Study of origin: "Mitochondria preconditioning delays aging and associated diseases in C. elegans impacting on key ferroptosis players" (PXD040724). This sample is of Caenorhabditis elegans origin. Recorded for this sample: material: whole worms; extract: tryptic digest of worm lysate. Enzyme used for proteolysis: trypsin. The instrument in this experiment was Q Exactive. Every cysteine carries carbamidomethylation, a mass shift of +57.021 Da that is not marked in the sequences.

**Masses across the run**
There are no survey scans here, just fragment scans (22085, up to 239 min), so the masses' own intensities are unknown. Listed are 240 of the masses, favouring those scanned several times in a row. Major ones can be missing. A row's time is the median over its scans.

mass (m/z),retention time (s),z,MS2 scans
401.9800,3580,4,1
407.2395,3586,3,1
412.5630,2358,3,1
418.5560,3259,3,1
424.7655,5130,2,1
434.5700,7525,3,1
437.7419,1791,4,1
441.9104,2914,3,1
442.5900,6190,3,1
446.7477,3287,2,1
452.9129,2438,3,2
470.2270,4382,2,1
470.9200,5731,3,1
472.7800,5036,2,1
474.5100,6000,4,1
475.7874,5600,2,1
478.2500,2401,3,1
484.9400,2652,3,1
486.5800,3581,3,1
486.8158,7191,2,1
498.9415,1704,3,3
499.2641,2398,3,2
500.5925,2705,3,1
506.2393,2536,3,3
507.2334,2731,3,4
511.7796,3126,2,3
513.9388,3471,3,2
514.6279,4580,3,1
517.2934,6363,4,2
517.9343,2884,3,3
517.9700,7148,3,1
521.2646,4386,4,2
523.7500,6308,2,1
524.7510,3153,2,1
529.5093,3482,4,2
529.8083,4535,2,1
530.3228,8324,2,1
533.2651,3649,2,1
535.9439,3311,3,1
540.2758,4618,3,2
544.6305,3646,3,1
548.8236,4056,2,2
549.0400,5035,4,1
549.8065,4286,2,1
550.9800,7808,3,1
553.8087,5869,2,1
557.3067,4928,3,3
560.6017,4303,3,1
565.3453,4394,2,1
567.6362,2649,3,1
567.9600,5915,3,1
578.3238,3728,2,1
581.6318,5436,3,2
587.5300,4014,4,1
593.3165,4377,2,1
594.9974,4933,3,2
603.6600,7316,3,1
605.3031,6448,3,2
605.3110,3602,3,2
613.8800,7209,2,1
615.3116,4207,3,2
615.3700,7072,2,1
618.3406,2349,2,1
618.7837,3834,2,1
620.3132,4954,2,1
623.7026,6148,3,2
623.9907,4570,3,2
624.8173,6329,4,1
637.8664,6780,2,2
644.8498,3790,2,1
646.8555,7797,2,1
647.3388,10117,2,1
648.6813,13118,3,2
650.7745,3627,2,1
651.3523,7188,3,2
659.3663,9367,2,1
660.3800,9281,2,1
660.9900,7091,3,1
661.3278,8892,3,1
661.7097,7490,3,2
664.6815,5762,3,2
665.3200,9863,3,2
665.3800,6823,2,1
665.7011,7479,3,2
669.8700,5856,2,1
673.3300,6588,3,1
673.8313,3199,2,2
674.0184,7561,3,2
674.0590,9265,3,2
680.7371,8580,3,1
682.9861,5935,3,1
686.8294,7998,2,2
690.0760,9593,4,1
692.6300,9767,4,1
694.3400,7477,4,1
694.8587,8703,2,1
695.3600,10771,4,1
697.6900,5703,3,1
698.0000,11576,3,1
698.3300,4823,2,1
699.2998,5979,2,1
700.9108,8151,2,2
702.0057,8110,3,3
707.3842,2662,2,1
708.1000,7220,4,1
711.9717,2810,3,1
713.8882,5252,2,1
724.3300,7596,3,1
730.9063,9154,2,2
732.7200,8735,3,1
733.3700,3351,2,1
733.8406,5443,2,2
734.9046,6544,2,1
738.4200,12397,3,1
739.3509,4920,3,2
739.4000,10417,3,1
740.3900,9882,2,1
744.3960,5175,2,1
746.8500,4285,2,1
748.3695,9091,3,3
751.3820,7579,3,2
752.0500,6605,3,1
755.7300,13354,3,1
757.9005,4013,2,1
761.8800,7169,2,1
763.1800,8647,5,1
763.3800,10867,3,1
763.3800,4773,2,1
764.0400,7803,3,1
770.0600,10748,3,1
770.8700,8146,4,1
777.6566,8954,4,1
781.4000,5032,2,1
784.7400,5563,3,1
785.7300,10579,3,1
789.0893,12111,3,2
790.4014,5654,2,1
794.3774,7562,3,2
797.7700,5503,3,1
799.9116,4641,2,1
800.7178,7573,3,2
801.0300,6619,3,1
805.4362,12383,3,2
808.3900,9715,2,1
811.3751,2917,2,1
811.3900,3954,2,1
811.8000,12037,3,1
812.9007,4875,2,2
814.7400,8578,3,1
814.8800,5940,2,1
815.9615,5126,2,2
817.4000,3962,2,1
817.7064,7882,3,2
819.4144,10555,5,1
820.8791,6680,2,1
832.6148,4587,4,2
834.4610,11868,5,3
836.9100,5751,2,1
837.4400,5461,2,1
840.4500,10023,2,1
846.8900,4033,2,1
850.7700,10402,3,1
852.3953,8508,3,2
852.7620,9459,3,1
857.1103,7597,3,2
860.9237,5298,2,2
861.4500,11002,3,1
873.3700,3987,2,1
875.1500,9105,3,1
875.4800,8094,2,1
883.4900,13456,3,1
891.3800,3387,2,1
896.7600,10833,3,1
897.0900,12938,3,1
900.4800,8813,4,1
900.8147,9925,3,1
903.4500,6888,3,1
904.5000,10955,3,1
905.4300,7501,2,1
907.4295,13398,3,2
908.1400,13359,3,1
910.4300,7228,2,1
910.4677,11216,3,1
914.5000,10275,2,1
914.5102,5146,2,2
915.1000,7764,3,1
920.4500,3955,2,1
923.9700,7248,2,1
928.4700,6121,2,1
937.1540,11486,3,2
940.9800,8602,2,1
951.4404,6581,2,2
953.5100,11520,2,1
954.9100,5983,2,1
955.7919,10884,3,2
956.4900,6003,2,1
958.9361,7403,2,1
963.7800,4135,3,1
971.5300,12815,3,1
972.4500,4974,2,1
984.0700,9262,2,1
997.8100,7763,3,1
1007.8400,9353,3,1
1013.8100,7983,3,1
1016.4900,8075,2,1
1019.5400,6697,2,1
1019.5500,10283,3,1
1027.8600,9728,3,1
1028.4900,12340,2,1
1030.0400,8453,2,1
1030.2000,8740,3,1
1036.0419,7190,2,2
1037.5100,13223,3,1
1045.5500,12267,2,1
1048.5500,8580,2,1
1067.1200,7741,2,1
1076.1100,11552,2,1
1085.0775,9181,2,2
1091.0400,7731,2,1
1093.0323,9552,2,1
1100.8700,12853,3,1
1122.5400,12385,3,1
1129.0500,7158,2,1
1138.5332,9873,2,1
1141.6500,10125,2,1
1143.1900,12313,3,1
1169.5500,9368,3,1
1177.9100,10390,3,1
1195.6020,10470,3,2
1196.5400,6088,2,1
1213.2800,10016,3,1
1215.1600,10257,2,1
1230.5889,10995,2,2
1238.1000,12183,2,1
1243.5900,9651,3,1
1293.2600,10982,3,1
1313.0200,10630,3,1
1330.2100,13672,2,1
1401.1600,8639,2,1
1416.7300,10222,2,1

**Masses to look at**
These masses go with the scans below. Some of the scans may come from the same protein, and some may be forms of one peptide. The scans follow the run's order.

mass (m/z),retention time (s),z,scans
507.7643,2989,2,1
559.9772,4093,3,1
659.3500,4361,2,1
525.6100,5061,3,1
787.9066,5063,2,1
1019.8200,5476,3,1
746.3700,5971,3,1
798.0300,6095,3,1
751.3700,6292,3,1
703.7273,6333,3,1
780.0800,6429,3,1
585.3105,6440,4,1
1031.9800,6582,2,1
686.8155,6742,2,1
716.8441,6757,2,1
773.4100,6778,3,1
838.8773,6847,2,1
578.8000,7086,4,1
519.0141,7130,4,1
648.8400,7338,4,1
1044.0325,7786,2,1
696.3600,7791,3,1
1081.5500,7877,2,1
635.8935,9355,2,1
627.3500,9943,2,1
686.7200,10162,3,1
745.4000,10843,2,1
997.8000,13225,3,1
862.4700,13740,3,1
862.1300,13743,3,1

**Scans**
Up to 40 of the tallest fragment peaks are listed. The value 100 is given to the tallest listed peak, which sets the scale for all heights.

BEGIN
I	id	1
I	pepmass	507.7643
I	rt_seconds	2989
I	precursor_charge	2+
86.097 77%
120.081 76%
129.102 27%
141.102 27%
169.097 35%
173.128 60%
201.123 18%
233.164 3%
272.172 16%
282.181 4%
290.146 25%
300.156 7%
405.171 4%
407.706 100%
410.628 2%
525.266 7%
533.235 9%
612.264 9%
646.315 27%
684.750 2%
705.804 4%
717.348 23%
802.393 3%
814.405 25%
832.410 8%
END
Proposed peptide: SIPALQDDR
Probability correct: 99%
Explained peaks: Imm-L/I (86.097); int(PA-CO) (141.102); int(PA) (169.097); a_2 (173.128); b_2 (201.123); int(IPA) (282.181); y_2 (290.146); y_3 (405.171); y_7 2+ (407.706); int(PALQD) (525.266); y_4 (533.235); y_5 (646.315); y_6 (717.348); y_7 (814.405)

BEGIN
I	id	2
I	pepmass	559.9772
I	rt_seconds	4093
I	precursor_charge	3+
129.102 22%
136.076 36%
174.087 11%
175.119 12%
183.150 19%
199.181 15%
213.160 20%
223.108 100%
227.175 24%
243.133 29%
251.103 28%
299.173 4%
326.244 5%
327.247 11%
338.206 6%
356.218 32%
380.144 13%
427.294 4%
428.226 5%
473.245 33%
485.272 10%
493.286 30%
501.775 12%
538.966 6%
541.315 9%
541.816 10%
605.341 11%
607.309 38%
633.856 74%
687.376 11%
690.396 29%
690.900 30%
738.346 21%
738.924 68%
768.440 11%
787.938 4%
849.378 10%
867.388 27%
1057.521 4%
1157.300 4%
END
Proposed peptide: NSPLGQIIQNQRPGR
Probability correct: 99%
Explained peaks: a_2 (174.087); y_1 (175.119); int(LGQ) (299.173); y_7 2+ (428.226); y_9 2+ (541.315); y_9 2+ isotope (541.816); y_10 2+ (605.341); y_11 2+ (633.856); y_12 2+ (690.396); y_12 2+ isotope (690.900); y_13 2+ (738.924)

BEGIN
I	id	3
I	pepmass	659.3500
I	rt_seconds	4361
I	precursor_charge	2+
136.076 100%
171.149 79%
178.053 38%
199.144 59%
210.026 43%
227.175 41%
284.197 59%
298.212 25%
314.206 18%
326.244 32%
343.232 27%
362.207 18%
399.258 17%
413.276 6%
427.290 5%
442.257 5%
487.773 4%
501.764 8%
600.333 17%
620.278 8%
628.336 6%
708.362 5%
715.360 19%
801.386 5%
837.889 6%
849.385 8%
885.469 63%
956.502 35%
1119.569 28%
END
Proposed peptide: VVYAGLDGAEPVK
Probability correct: 90%
Explained peaks: Imm-Y (136.076); a_2 (171.149); b_2 (199.144); y_3 (343.232); b_3 (362.207); y_6 (600.333); y_7 (715.360); y_9 (885.469); y_10 (956.502); y_11 (1119.569)

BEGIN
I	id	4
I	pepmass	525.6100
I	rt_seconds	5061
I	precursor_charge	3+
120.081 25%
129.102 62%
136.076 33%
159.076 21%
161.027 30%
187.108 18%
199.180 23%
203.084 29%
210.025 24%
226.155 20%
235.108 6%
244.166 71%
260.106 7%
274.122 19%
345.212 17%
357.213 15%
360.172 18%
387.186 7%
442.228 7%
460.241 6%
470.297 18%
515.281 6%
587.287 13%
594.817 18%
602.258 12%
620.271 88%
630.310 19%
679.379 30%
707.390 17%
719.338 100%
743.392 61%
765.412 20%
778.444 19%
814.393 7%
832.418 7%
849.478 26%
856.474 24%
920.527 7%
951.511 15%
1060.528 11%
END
Proposed peptide: ASDIKDLIVCDTPK
Probability correct: 99%
Explained peaks: y_1-H2O (129.102); b_2 (159.076); y_2-H2O (226.155); y_2 (244.166); int(VC) (260.106); y_3 (345.212); int(DIK) (357.213); y_6 2+ (360.172); b_4 (387.186); y_4-H2O (442.228); y_4 (460.241); int(IKDL) (470.297); b_5 (515.281); y_10 2+ (594.817); y_5-H2O (602.258); y_5 (620.271); b_6 (630.310); y_6 (719.338); b_7 (743.392); y_7 (832.418); b_8 (856.474); y_9 (1060.528)

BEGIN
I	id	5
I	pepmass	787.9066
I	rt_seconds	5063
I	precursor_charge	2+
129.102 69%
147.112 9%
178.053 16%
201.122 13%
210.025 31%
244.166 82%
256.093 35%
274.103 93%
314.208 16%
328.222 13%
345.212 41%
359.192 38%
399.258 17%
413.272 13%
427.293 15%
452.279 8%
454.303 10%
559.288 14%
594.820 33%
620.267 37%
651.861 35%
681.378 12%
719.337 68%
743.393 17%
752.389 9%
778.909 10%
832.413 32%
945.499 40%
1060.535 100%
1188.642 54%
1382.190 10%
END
Same neutral mass as scan 4, in a different charge state and at about the same time. Recurring here: that scan's b_7, y_2, y_3, y_5, y_6, y_7, y_9 and y_10 2+.
Proposed peptide: ASDIKDLIVCDTPK
Probability correct: 99%
Explained peaks: y_1-H2O (129.102); y_1 (147.112); y_2 (244.166); b_3-H2O (256.093); b_3 (274.103); y_3 (345.212); y_10 2+ (594.820); y_5 (620.267); y_6 (719.337); b_7 (743.393); y_13 2+ (752.389); precursor-H2O 2+ (778.909); y_7 (832.413); y_8 (945.499); y_9 (1060.535); y_10 (1188.642)

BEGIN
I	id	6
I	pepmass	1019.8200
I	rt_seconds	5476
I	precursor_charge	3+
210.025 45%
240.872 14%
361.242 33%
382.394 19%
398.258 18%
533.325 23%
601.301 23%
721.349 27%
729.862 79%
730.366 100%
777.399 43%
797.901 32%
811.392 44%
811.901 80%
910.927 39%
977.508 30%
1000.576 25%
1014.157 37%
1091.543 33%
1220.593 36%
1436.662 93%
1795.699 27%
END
Proposed peptide: GEKPVREYLEEQYSEENTVDEATTLK
Probability correct: 90%
Explained peaks: y_3 (361.242); y_5 (533.325); b_10 2+ (601.301); b_12-NH3 2+ (721.349); b_12 2+ (729.862); b_12 2+ isotope (730.366); y_7 (777.399); b_13 2+ (811.392); b_13 2+ isotope (811.901); b_15-NH3 2+ (910.927); y_9 (977.508); precursor-NH3 3+ (1014.157); y_10 (1091.543); y_11 (1220.593); y_13 (1436.662)

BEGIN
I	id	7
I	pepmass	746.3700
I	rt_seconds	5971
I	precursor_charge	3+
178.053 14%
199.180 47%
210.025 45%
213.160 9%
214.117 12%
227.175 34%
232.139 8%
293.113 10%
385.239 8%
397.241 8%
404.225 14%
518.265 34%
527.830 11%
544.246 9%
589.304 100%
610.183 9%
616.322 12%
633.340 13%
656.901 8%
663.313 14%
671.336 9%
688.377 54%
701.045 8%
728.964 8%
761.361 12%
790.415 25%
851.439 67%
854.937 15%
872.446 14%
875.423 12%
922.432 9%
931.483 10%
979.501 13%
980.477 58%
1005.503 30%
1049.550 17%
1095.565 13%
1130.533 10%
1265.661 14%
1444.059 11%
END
Proposed peptide: LFKTEPSGAYYEYVANATGR
Probability correct: 90%
Explained peaks: y_2 (232.139); int(YE) (293.113); y_4 (404.225); y_5 (518.265); y_6 (589.304); y_7-NH3 (671.336); y_7 (688.377); y_14 2+ (761.361); y_8 (851.439); b_9 (931.483); y_9 (980.477)

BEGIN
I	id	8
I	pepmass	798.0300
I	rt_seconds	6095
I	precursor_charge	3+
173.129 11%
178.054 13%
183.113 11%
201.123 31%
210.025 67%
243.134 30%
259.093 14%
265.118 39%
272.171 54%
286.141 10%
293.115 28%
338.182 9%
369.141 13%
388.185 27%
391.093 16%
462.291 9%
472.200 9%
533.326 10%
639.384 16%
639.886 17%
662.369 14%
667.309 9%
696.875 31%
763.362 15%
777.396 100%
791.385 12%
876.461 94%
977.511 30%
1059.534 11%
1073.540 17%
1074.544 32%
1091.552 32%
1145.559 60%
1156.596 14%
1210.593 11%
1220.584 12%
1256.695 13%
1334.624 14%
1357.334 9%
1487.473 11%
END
Proposed peptide: EYLEEQYSEENTVDEATTLK with an M+1 precursor
Probability correct: 85%
Alternatives: something else (prob. 15%)
Explained peaks: int(TV-CO) (173.129); int(TV-H2O) (183.113); int(TV) (201.123); int(LE) (243.134); int(EE) (259.093); a_2 (265.118); b_2 (293.115); b_3-H2O (388.185); y_4 (462.291); y_5 (533.326); y_6 (662.369); y_7 (777.396); y_8 (876.461); y_9 (977.511); y_10-H2O (1073.540); y_10-H2O isotope (1074.544); y_10 (1091.552); y_11 (1220.584)

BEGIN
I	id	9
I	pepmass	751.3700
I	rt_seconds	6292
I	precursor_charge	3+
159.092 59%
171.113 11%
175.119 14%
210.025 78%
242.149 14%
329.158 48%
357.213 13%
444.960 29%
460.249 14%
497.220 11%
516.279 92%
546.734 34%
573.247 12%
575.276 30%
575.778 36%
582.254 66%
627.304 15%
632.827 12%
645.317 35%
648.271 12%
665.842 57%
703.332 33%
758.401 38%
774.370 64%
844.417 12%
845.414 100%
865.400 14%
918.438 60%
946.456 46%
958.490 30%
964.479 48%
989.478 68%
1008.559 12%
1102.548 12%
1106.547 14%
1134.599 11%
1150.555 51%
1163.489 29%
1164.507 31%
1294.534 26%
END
Proposed peptide: TPVEHAETVWIACIEPSNAK
Probability correct: 90%
Explained peaks: Imm-W (159.092); a_2 (171.113); y_5 (516.279); b_10 2+ (575.778); y_6-H2O (627.304); y_6 (645.317); y_7 (758.401); b_8 (865.400); y_8 (918.438); b_9-H2O (946.456); b_9 (964.479); y_9 (989.478); y_10 (1102.548); b_10 (1150.555)

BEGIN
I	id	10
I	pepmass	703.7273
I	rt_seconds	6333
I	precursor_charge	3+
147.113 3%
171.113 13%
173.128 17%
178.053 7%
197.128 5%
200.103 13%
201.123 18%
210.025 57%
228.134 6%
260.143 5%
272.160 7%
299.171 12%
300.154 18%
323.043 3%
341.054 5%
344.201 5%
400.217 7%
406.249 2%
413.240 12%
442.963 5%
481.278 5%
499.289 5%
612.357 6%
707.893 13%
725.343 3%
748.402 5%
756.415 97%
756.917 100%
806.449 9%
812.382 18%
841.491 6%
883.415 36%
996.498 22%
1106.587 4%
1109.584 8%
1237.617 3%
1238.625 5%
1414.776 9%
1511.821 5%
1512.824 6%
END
Proposed peptide: SLAQVVPPGSQNIEIAVMKK
Probability correct: 90%
Explained peaks: y_1 (147.113); a_2 (173.128); b_2 (201.123); b_3 (272.160); int(AQV) (299.171); b_4 (400.217); y_3 (406.249); int(EIAV) (413.240); b_5-H2O (481.278); b_5 (499.289); y_13 2+ (707.893); y_14 2+ (756.415); y_14 2+ isotope (756.917); y_13 (1414.776); y_14 (1511.821); y_14 isotope (1512.824)

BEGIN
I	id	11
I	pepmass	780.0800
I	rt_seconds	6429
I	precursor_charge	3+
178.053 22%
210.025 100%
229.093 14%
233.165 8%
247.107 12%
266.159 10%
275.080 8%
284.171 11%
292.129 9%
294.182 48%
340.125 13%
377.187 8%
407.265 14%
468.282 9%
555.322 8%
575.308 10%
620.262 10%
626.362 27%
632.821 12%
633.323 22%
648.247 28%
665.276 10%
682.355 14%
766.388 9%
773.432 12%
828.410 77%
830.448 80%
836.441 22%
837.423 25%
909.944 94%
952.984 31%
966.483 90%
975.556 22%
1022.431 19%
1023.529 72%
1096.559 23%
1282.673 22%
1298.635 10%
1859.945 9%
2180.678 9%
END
Proposed peptide: RPTANPVAARDDVYEYIIFK
Probability correct: 90%
Explained peaks: y_2 (294.182); y_3 (407.265); b_11 2+ (575.308); b_12 2+ (632.821); b_13 2+ (682.355); y_12 2+ (766.388); b_15 2+ (828.410); b_16 2+ (909.944); b_17 2+ (966.483); b_19 2+ (1096.559)

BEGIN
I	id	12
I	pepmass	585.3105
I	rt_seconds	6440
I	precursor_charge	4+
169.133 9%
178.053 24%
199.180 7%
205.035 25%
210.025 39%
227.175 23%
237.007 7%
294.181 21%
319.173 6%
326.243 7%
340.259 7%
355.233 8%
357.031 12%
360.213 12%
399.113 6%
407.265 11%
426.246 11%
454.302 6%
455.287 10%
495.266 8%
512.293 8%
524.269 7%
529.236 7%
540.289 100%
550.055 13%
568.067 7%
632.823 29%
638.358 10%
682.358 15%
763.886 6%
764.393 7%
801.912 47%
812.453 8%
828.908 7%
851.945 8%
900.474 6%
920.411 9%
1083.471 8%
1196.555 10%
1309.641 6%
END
The same neutral mass as scan 11, at another charge and at about the same time. The peaks in common include that scan's b_12 2+, b_13 2+, y_2 and y_3.
Proposed peptide: RPTANPVAARDDVYEYIIFK
Probability correct: 90%
Explained peaks: int(II-CO) (199.180); int(II) (227.175); y_2 (294.181); b_6 2+ (319.173); y_3 (407.265); b_4 (426.246); a_5 (512.293); b_5 (540.289); b_12 2+ (632.823); b_13 2+ (682.358); b_14 2+ (763.886); b_14 2+ isotope (764.393); y_13 2+ (801.912); y_6 (812.453)

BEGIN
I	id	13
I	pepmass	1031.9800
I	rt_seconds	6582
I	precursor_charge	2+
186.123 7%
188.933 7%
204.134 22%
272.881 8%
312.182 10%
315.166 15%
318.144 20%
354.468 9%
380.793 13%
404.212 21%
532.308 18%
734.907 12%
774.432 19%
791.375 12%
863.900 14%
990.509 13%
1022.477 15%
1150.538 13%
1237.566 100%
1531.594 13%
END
Proposed peptide: TSFFDNISCESLEKAEGK with an M+1 precursor
Probability correct: 90%
Explained peaks: y_2-H2O (186.123); y_2 (204.134); y_3-H2O (315.166); b_3-H2O (318.144); y_4 (404.212); y_5 (532.308); y_7 (774.432); y_15 2+ (863.900); y_9 (990.509); precursor-H2O 2+ (1022.477); y_10 (1150.538); y_11 (1237.566)

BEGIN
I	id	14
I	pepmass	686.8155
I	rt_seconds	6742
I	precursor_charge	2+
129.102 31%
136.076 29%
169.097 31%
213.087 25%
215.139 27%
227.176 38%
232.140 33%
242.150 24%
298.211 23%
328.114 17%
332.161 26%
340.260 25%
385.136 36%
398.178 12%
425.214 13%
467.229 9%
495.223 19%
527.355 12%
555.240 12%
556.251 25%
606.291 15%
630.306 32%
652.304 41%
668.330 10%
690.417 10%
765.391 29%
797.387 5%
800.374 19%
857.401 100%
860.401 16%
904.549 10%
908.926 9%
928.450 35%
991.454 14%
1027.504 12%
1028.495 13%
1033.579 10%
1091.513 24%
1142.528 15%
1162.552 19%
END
Proposed peptide: ETDGLGLMMSYR
Probability correct: 99%
Explained peaks: Imm-Y (136.076); b_2-H2O (213.087); b_3-H2O (328.114); b_4-H2O (385.136); y_3 (425.214); b_6-H2O (555.240); y_4 (556.251); b_7-H2O (668.330); y_6 (800.374); y_7 (857.401); y_9 (1027.504); y_10 (1142.528)
Likely co-fragmented peptide: IPAYYISFADGR/2 at m/z 686.85, with y_2 (232.140); y_6 (652.304); y_7 (765.391); y_8 (928.450); y_9 (1091.513); y_10 (1162.552)

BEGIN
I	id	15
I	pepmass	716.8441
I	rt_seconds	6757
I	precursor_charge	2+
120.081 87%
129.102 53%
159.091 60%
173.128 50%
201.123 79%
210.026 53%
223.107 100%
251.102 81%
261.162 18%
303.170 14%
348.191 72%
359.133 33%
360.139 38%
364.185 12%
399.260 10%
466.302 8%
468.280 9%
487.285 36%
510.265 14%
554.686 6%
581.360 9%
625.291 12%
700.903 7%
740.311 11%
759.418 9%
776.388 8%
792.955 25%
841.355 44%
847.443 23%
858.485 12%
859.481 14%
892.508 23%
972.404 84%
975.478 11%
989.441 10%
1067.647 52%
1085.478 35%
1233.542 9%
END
Proposed peptide: SLFIMTDDAYTR
Probability correct: 99%
Explained peaks: Imm-F (120.081); a_2 (173.128); b_2 (201.123); b_3 (348.191); y_4 (510.265); y_5 (625.291); y_6 (740.311); y_7 (841.355); y_8 (972.404); y_9 (1085.478)

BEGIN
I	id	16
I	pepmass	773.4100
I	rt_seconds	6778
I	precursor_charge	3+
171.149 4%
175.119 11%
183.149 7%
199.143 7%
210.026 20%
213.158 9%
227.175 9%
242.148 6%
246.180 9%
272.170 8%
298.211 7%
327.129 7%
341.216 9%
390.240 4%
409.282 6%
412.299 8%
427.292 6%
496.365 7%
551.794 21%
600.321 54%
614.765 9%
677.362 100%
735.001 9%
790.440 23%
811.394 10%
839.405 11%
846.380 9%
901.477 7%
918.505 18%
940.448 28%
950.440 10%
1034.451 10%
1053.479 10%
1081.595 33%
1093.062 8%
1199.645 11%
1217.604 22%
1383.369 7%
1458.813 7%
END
Proposed peptide: RLIINDNLECGTQIPYIER with an M+1 precursor
Probability correct: 90%
Explained peaks: y_1 (175.119); int(IIN) (341.216); b_4 (496.365); y_5 (677.362); y_6 (790.440); y_7-NH3 (901.477); y_7 (918.505); b_9 (1081.595)

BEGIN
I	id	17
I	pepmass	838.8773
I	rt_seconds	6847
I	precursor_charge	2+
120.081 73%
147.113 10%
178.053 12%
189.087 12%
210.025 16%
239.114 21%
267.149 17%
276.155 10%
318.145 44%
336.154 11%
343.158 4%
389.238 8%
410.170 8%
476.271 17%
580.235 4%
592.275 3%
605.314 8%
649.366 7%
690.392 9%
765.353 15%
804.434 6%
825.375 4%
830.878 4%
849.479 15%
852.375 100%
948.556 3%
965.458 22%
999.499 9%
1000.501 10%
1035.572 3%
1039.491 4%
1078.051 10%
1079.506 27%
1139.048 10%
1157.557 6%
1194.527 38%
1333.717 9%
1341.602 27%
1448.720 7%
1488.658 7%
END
Proposed peptide: TSFFDNISCESLEK
Probability correct: 99%
Explained peaks: Imm-F (120.081); y_1 (147.113); b_2 (189.087); y_2 (276.155); b_3-H2O (318.145); b_3 (336.154); int(DNI) (343.158); y_3 (389.238); int(FFD) (410.170); y_4 (476.271); b_5-H2O (580.235); y_5 (605.314); b_7 (825.375); y_7 (852.375); y_8 (965.458); y_9 (1079.506); y_10 (1194.527); y_11 (1341.602); y_12 (1488.658)

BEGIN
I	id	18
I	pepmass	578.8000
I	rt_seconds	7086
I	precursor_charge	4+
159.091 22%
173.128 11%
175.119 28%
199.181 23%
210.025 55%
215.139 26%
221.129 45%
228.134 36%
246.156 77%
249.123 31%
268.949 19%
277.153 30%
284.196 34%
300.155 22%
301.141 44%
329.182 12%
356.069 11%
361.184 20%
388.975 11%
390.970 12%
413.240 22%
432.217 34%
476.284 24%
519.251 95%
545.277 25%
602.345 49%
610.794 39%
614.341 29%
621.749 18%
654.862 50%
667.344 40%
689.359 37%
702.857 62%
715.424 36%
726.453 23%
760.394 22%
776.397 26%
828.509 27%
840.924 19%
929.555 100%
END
Proposed peptide: KIHMIDDHVMLAFAGLSADAR with an M+1 precursor
Probability correct: 99%
Explained peaks: y_1 (175.119); y_2 (246.156); int(AGLS) (329.182); y_3 (361.184); y_4 (432.217); y_5 (519.251); b_9 2+ (545.277); b_10 2+ (610.794); b_11 2+ (667.344); y_7 (689.359); b_12 2+ (702.857); y_8 (760.394); b_13 2+ (776.397)

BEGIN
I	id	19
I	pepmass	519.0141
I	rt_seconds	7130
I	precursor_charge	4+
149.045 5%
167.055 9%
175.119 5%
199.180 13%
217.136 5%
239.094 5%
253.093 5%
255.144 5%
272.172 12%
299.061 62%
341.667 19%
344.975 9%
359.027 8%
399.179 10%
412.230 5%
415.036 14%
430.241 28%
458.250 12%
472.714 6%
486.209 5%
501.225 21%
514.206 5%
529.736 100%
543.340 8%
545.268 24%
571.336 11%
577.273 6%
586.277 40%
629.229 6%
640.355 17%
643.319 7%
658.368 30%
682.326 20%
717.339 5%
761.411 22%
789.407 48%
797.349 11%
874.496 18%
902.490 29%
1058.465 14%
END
Proposed peptide: RPFGISMLIGGFDHDGTPR
Probability correct: 99%
Explained peaks: y_1 (175.119); int(DH) (253.093); y_2-NH3 (255.144); y_2 (272.172); y_6 2+ (341.667); y_7 2+ (399.179); y_4-H2O (412.230); y_4 (430.241); b_4 (458.250); y_8 2+ (472.714); y_9 2+ (501.225); y_10 2+ (529.736); a_5 (543.340); y_5 (545.268); b_5 (571.336); y_11-H2O 2+ (577.273); y_11 2+ (586.277); b_6-H2O (640.355); b_6 (658.368); y_6 (682.326); a_7 (761.411); b_7 (789.407); y_7 (797.349); a_8 (874.496); b_8 (902.490); y_10 (1058.465)

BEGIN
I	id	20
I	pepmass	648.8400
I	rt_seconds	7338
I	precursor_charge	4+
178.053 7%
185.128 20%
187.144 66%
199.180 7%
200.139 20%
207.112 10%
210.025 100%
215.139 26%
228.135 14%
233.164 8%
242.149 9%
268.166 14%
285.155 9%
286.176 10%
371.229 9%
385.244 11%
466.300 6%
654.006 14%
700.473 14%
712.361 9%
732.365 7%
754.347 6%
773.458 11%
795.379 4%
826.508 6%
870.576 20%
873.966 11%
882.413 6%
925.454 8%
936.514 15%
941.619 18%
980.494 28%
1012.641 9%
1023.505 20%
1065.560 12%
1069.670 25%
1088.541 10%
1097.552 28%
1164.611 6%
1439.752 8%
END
Proposed peptide: AITIFSPDGHLFQVEYAQEAVKK with an M+1 precursor
Probability correct: 60%
Alternatives: AITIFSPDGHLFQ[+0.9840]VEYAQEAVKK (prob. 10%); something else (prob. 30%)
A deamidated peptide is hard to tell from a heavier isotope of the unmodified one.
Explained peaks (first sequence): b_2 (185.128); b_3-H2O (268.166); b_3 (286.176); y_7 (773.458); y_15 2+ (873.966); y_8 (936.514); y_18 2+ (1023.505); y_9 (1065.560); y_19-NH3 2+ (1088.541); y_10 (1164.611); y_12 (1439.752)

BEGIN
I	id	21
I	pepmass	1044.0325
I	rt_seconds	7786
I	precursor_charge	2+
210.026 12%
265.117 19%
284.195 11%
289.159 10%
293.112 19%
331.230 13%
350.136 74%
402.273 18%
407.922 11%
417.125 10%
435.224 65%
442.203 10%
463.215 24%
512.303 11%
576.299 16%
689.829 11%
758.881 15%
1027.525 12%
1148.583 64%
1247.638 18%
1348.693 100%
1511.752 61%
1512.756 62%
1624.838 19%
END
Proposed peptide: YEGILYTVDTNDSTIALAK
Probability correct: 99%
Explained peaks: a_2 (265.117); int(GIL) (284.195); b_2 (293.112); y_3 (331.230); b_3 (350.136); y_4 (402.273); a_4 (435.224); b_4 (463.215); b_5 (576.299); y_11 (1148.583); y_12 (1247.638); y_13 (1348.693); y_14 (1511.752); y_14 isotope (1512.756); y_15 (1624.838)

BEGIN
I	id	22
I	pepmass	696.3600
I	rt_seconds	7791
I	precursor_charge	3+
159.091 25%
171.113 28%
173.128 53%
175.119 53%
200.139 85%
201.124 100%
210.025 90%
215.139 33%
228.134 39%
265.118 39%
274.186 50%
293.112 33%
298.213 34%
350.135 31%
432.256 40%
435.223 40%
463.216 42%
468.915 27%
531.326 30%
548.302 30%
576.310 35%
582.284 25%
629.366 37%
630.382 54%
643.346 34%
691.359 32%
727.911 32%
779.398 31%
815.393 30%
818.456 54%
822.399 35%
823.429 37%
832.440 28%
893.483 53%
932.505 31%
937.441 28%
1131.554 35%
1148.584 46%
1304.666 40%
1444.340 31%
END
The same neutral mass as scan 21, at another charge and at about the same time. The peaks in common include scan 21's b_2, b_3, b_4, b_5 and y_11.
Proposed peptide: YEGILYTVDTNDSTIALAK
Probability correct: 90%
Explained peaks: y_2-H2O (200.139); y_2-NH3 (201.124); a_2 (265.118); b_2 (293.112); int(IAL) (298.213); b_3 (350.135); a_4 (435.223); b_4 (463.216); b_5 (576.310); y_8 (818.456); b_7-H2O (822.399); y_9 (932.505); y_11-NH3 (1131.554); y_11 (1148.584)

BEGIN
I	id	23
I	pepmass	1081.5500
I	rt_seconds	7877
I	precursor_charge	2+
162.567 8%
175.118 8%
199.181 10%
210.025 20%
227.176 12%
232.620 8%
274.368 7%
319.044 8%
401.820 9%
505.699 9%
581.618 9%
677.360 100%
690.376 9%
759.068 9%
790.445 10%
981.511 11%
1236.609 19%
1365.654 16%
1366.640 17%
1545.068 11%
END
Proposed peptide: LIINDNLECGTQIPYIER with an M+1 precursor
Probability correct: 65%
Alternatives: LIIN[+0.9840]DNLECGTQIPYIER (prob. 15%); LIINDN[+0.9840]LECGTQIPYIER (prob. 10%)
A deamidated peptide is hard to tell from a heavier isotope of the unmodified one.
Explained peaks (first sequence): y_1 (175.118); a_2 (199.181); b_2 (227.176); y_5 (677.360); y_6 (790.445); y_10 (1236.609); y_11 (1365.654)

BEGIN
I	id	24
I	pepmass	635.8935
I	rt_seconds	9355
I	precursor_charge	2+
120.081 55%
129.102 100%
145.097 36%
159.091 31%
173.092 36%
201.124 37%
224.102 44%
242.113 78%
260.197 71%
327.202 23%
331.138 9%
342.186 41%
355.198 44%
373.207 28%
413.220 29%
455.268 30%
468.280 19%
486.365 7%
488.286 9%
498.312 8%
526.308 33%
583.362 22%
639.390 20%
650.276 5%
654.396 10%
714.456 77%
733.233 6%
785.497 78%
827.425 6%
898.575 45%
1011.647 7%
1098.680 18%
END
Proposed peptide: ATSLIAPMLLKL
Probability correct: 99%
Explained peaks: a_2 (145.097); b_2 (173.092); int(SL) (201.124); b_3-H2O (242.113); y_2 (260.197); int(PML) (342.186); b_4-H2O (355.198); b_4 (373.207); int(IAPM) (413.220); int(PMLL) (455.268); b_5-H2O (468.280); y_4 (486.365); int(PMLLK) (583.362); y_6 (714.456); y_7 (785.497); y_8 (898.575); y_9 (1011.647); y_10 (1098.680)

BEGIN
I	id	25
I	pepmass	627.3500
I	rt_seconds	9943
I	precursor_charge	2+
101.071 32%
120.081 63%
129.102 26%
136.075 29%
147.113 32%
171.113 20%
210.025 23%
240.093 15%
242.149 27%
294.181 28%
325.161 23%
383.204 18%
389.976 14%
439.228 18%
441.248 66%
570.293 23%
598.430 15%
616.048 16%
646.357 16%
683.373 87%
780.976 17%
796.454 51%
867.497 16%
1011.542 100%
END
Proposed peptide: no peptide assigned

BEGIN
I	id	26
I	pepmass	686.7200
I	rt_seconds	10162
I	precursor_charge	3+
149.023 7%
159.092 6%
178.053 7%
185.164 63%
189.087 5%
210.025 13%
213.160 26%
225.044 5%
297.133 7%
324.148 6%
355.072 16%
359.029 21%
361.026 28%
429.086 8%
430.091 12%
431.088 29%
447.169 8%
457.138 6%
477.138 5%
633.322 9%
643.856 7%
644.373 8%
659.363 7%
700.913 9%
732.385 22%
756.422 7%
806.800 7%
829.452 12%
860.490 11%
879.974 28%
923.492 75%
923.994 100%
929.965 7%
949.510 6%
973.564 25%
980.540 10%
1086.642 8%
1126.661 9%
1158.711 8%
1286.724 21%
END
Proposed peptide: VLSTEEIEALLKVVETER
Probability correct: 99%
Explained peaks: a_2 (185.164); int(ST) (189.087); b_2 (213.160); int(STEE) (447.169); y_5 (633.322); y_6 (732.385); y_13-NH3 2+ (756.422); y_14 2+ (829.452); y_7 (860.490); y_15 2+ (879.974); y_16 2+ (923.492); y_16 2+ isotope (923.994); y_8 (973.564); y_9 (1086.642); y_11 (1286.724)

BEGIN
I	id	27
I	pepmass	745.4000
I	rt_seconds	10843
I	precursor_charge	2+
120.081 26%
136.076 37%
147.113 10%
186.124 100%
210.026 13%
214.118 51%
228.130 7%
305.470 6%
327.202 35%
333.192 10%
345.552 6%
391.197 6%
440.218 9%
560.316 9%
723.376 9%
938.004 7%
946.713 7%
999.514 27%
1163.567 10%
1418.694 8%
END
Proposed peptide: none found

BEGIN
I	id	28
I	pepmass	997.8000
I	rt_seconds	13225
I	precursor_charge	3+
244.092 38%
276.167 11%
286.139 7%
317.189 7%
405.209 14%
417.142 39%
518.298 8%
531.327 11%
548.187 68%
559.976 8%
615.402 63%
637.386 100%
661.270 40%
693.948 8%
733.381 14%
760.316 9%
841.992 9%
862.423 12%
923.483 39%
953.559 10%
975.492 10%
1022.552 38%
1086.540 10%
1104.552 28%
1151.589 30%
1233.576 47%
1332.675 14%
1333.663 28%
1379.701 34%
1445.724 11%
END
Proposed peptide: FTTQEDYEELGEAVDLEVYELLETR
Probability correct: 90%
Explained peaks: y_2 (276.167); int(AVD) (286.139); y_3 (405.209); y_4 (518.298); y_7 (923.483); y_8 (1022.552); y_9 (1151.589); y_11 (1379.701)

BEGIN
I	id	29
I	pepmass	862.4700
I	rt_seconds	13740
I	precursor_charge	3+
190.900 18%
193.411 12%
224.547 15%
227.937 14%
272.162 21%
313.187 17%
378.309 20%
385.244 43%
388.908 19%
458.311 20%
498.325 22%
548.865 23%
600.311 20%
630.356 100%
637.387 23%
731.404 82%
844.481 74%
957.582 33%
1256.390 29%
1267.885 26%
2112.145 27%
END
Proposed peptide: SALIILAAEGAEEMEVIITGDVLAR with an M+1 precursor
Probability correct: 90%
Explained peaks: b_3 (272.162); b_4 (385.244); y_4 (458.311); b_5 (498.325); y_6 (630.356); y_7 (731.404); y_8 (844.481); y_9 (957.582)

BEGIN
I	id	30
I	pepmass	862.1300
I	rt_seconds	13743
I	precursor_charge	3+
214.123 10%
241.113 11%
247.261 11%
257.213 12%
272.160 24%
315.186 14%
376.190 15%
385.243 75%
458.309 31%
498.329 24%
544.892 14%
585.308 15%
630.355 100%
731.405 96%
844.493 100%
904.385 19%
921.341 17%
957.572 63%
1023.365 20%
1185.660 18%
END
Proposed peptide: SALIILAAEGAEEMEVIITGDVLAR
Probability correct: 90%
Explained peaks: b_3 (272.160); b_4 (385.243); y_4 (458.309); b_5 (498.329); y_6 (630.355); y_7 (731.405); y_8 (844.493); y_9 (957.572)

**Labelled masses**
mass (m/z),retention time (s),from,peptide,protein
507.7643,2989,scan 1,SIPALQDDR,pas-4
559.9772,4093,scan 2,NSPLGQIIQNQRPGR,car-1
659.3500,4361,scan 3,VVYAGLDGAEPVK,djr-1.1
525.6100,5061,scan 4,ASDIKDLIVCDTPK,car-1
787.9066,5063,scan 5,ASDIKDLIVCDTPK,car-1
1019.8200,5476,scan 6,GEKPVREYLEEQYSEENTVDEATTLK,pas-4
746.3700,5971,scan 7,LFKTEPSGAYYEYVANATGR,pas-4
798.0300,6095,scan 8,EYLEEQYSEENTVDEATTLK with an M+1 precursor,pas-4
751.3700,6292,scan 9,TPVEHAETVWIACIEPSNAK,Y75B8A.31
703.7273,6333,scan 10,SLAQVVPPGSQNIEIAVMKK,pas-4
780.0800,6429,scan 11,RPTANPVAARDDVYEYIIFK,car-1
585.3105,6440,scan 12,RPTANPVAARDDVYEYIIFK,car-1
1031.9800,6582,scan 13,TSFFDNISCESLEKAEGK with an M+1 precursor,car-1
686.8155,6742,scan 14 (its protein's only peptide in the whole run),ETDGLGLMMSYR,timp-1 (rests on one peptide)
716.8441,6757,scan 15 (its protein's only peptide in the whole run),SLFIMTDDAYTR,Fe2OG dioxygenase domain-containing protein (Q17527) (rests on one peptide)
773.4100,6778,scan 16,RLIINDNLECGTQIPYIER with an M+1 precursor,Y75B8A.31
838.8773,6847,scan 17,TSFFDNISCESLEK,car-1
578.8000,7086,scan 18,KIHMIDDHVMLAFAGLSADAR with an M+1 precursor,pas-4
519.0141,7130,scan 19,RPFGISMLIGGFDHDGTPR,pas-4
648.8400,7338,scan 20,AITIFSPDGHLFQVEYAQEAVKK with an M+1 precursor (uncertain),"pas-4, if the peptide is right"
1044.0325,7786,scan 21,YEGILYTVDTNDSTIALAK,car-1
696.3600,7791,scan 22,YEGILYTVDTNDSTIALAK,car-1
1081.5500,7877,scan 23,LIINDNLECGTQIPYIER with an M+1 precursor (uncertain),Y75B8A.31
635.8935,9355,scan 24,ATSLIAPMLLKL,djr-1.1
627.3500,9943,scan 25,unlabelled,-
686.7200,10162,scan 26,VLSTEEIEALLKVVETER,pas-4
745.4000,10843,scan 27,unlabelled,-
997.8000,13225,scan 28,FTTQEDYEELGEAVDLEVYELLETR,Y75B8A.31
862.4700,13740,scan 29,SALIILAAEGAEEMEVIITGDVLAR with an M+1 precursor,djr-1.1
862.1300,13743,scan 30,SALIILAAEGAEEMEVIITGDVLAR,djr-1.1

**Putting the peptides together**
- Scans 1, 6, 7, 8, 10, 18, 19 and 26: 8 peptides of Proteasome subunit alpha type-7 (pas-4, Q95005). These scans cover residues 50-58, 62-82, 126-190, 195-214 and 223-240 of its 253 residues. Scan 20 may belong here too.
- Scans 2, 4, 5, 11, 12, 13, 17, 21 and 22: 6 peptides of Protein LSM14 homolog car-1 (car-1, Q9XW17). These scans cover residues 22-40, 49-82, 126-140 and 233-250 of its 340 residues.
- Scans 3, 24, 29 and 30: 3 peptides of Glutathione-independent glyoxalase DJR-1.1 (djr-1.1, P90994). These scans cover residues 5-29, 34-46 and 176-187 of its 187 residues.
- Scans 9, 16, 23 and 28: 4 peptides of FAM172 family protein homolog Y75B8A.31 (Y75B8A.31, Q9XW78). These scans cover residues 28-52, 105-123 and 151-170 of its 313 residues.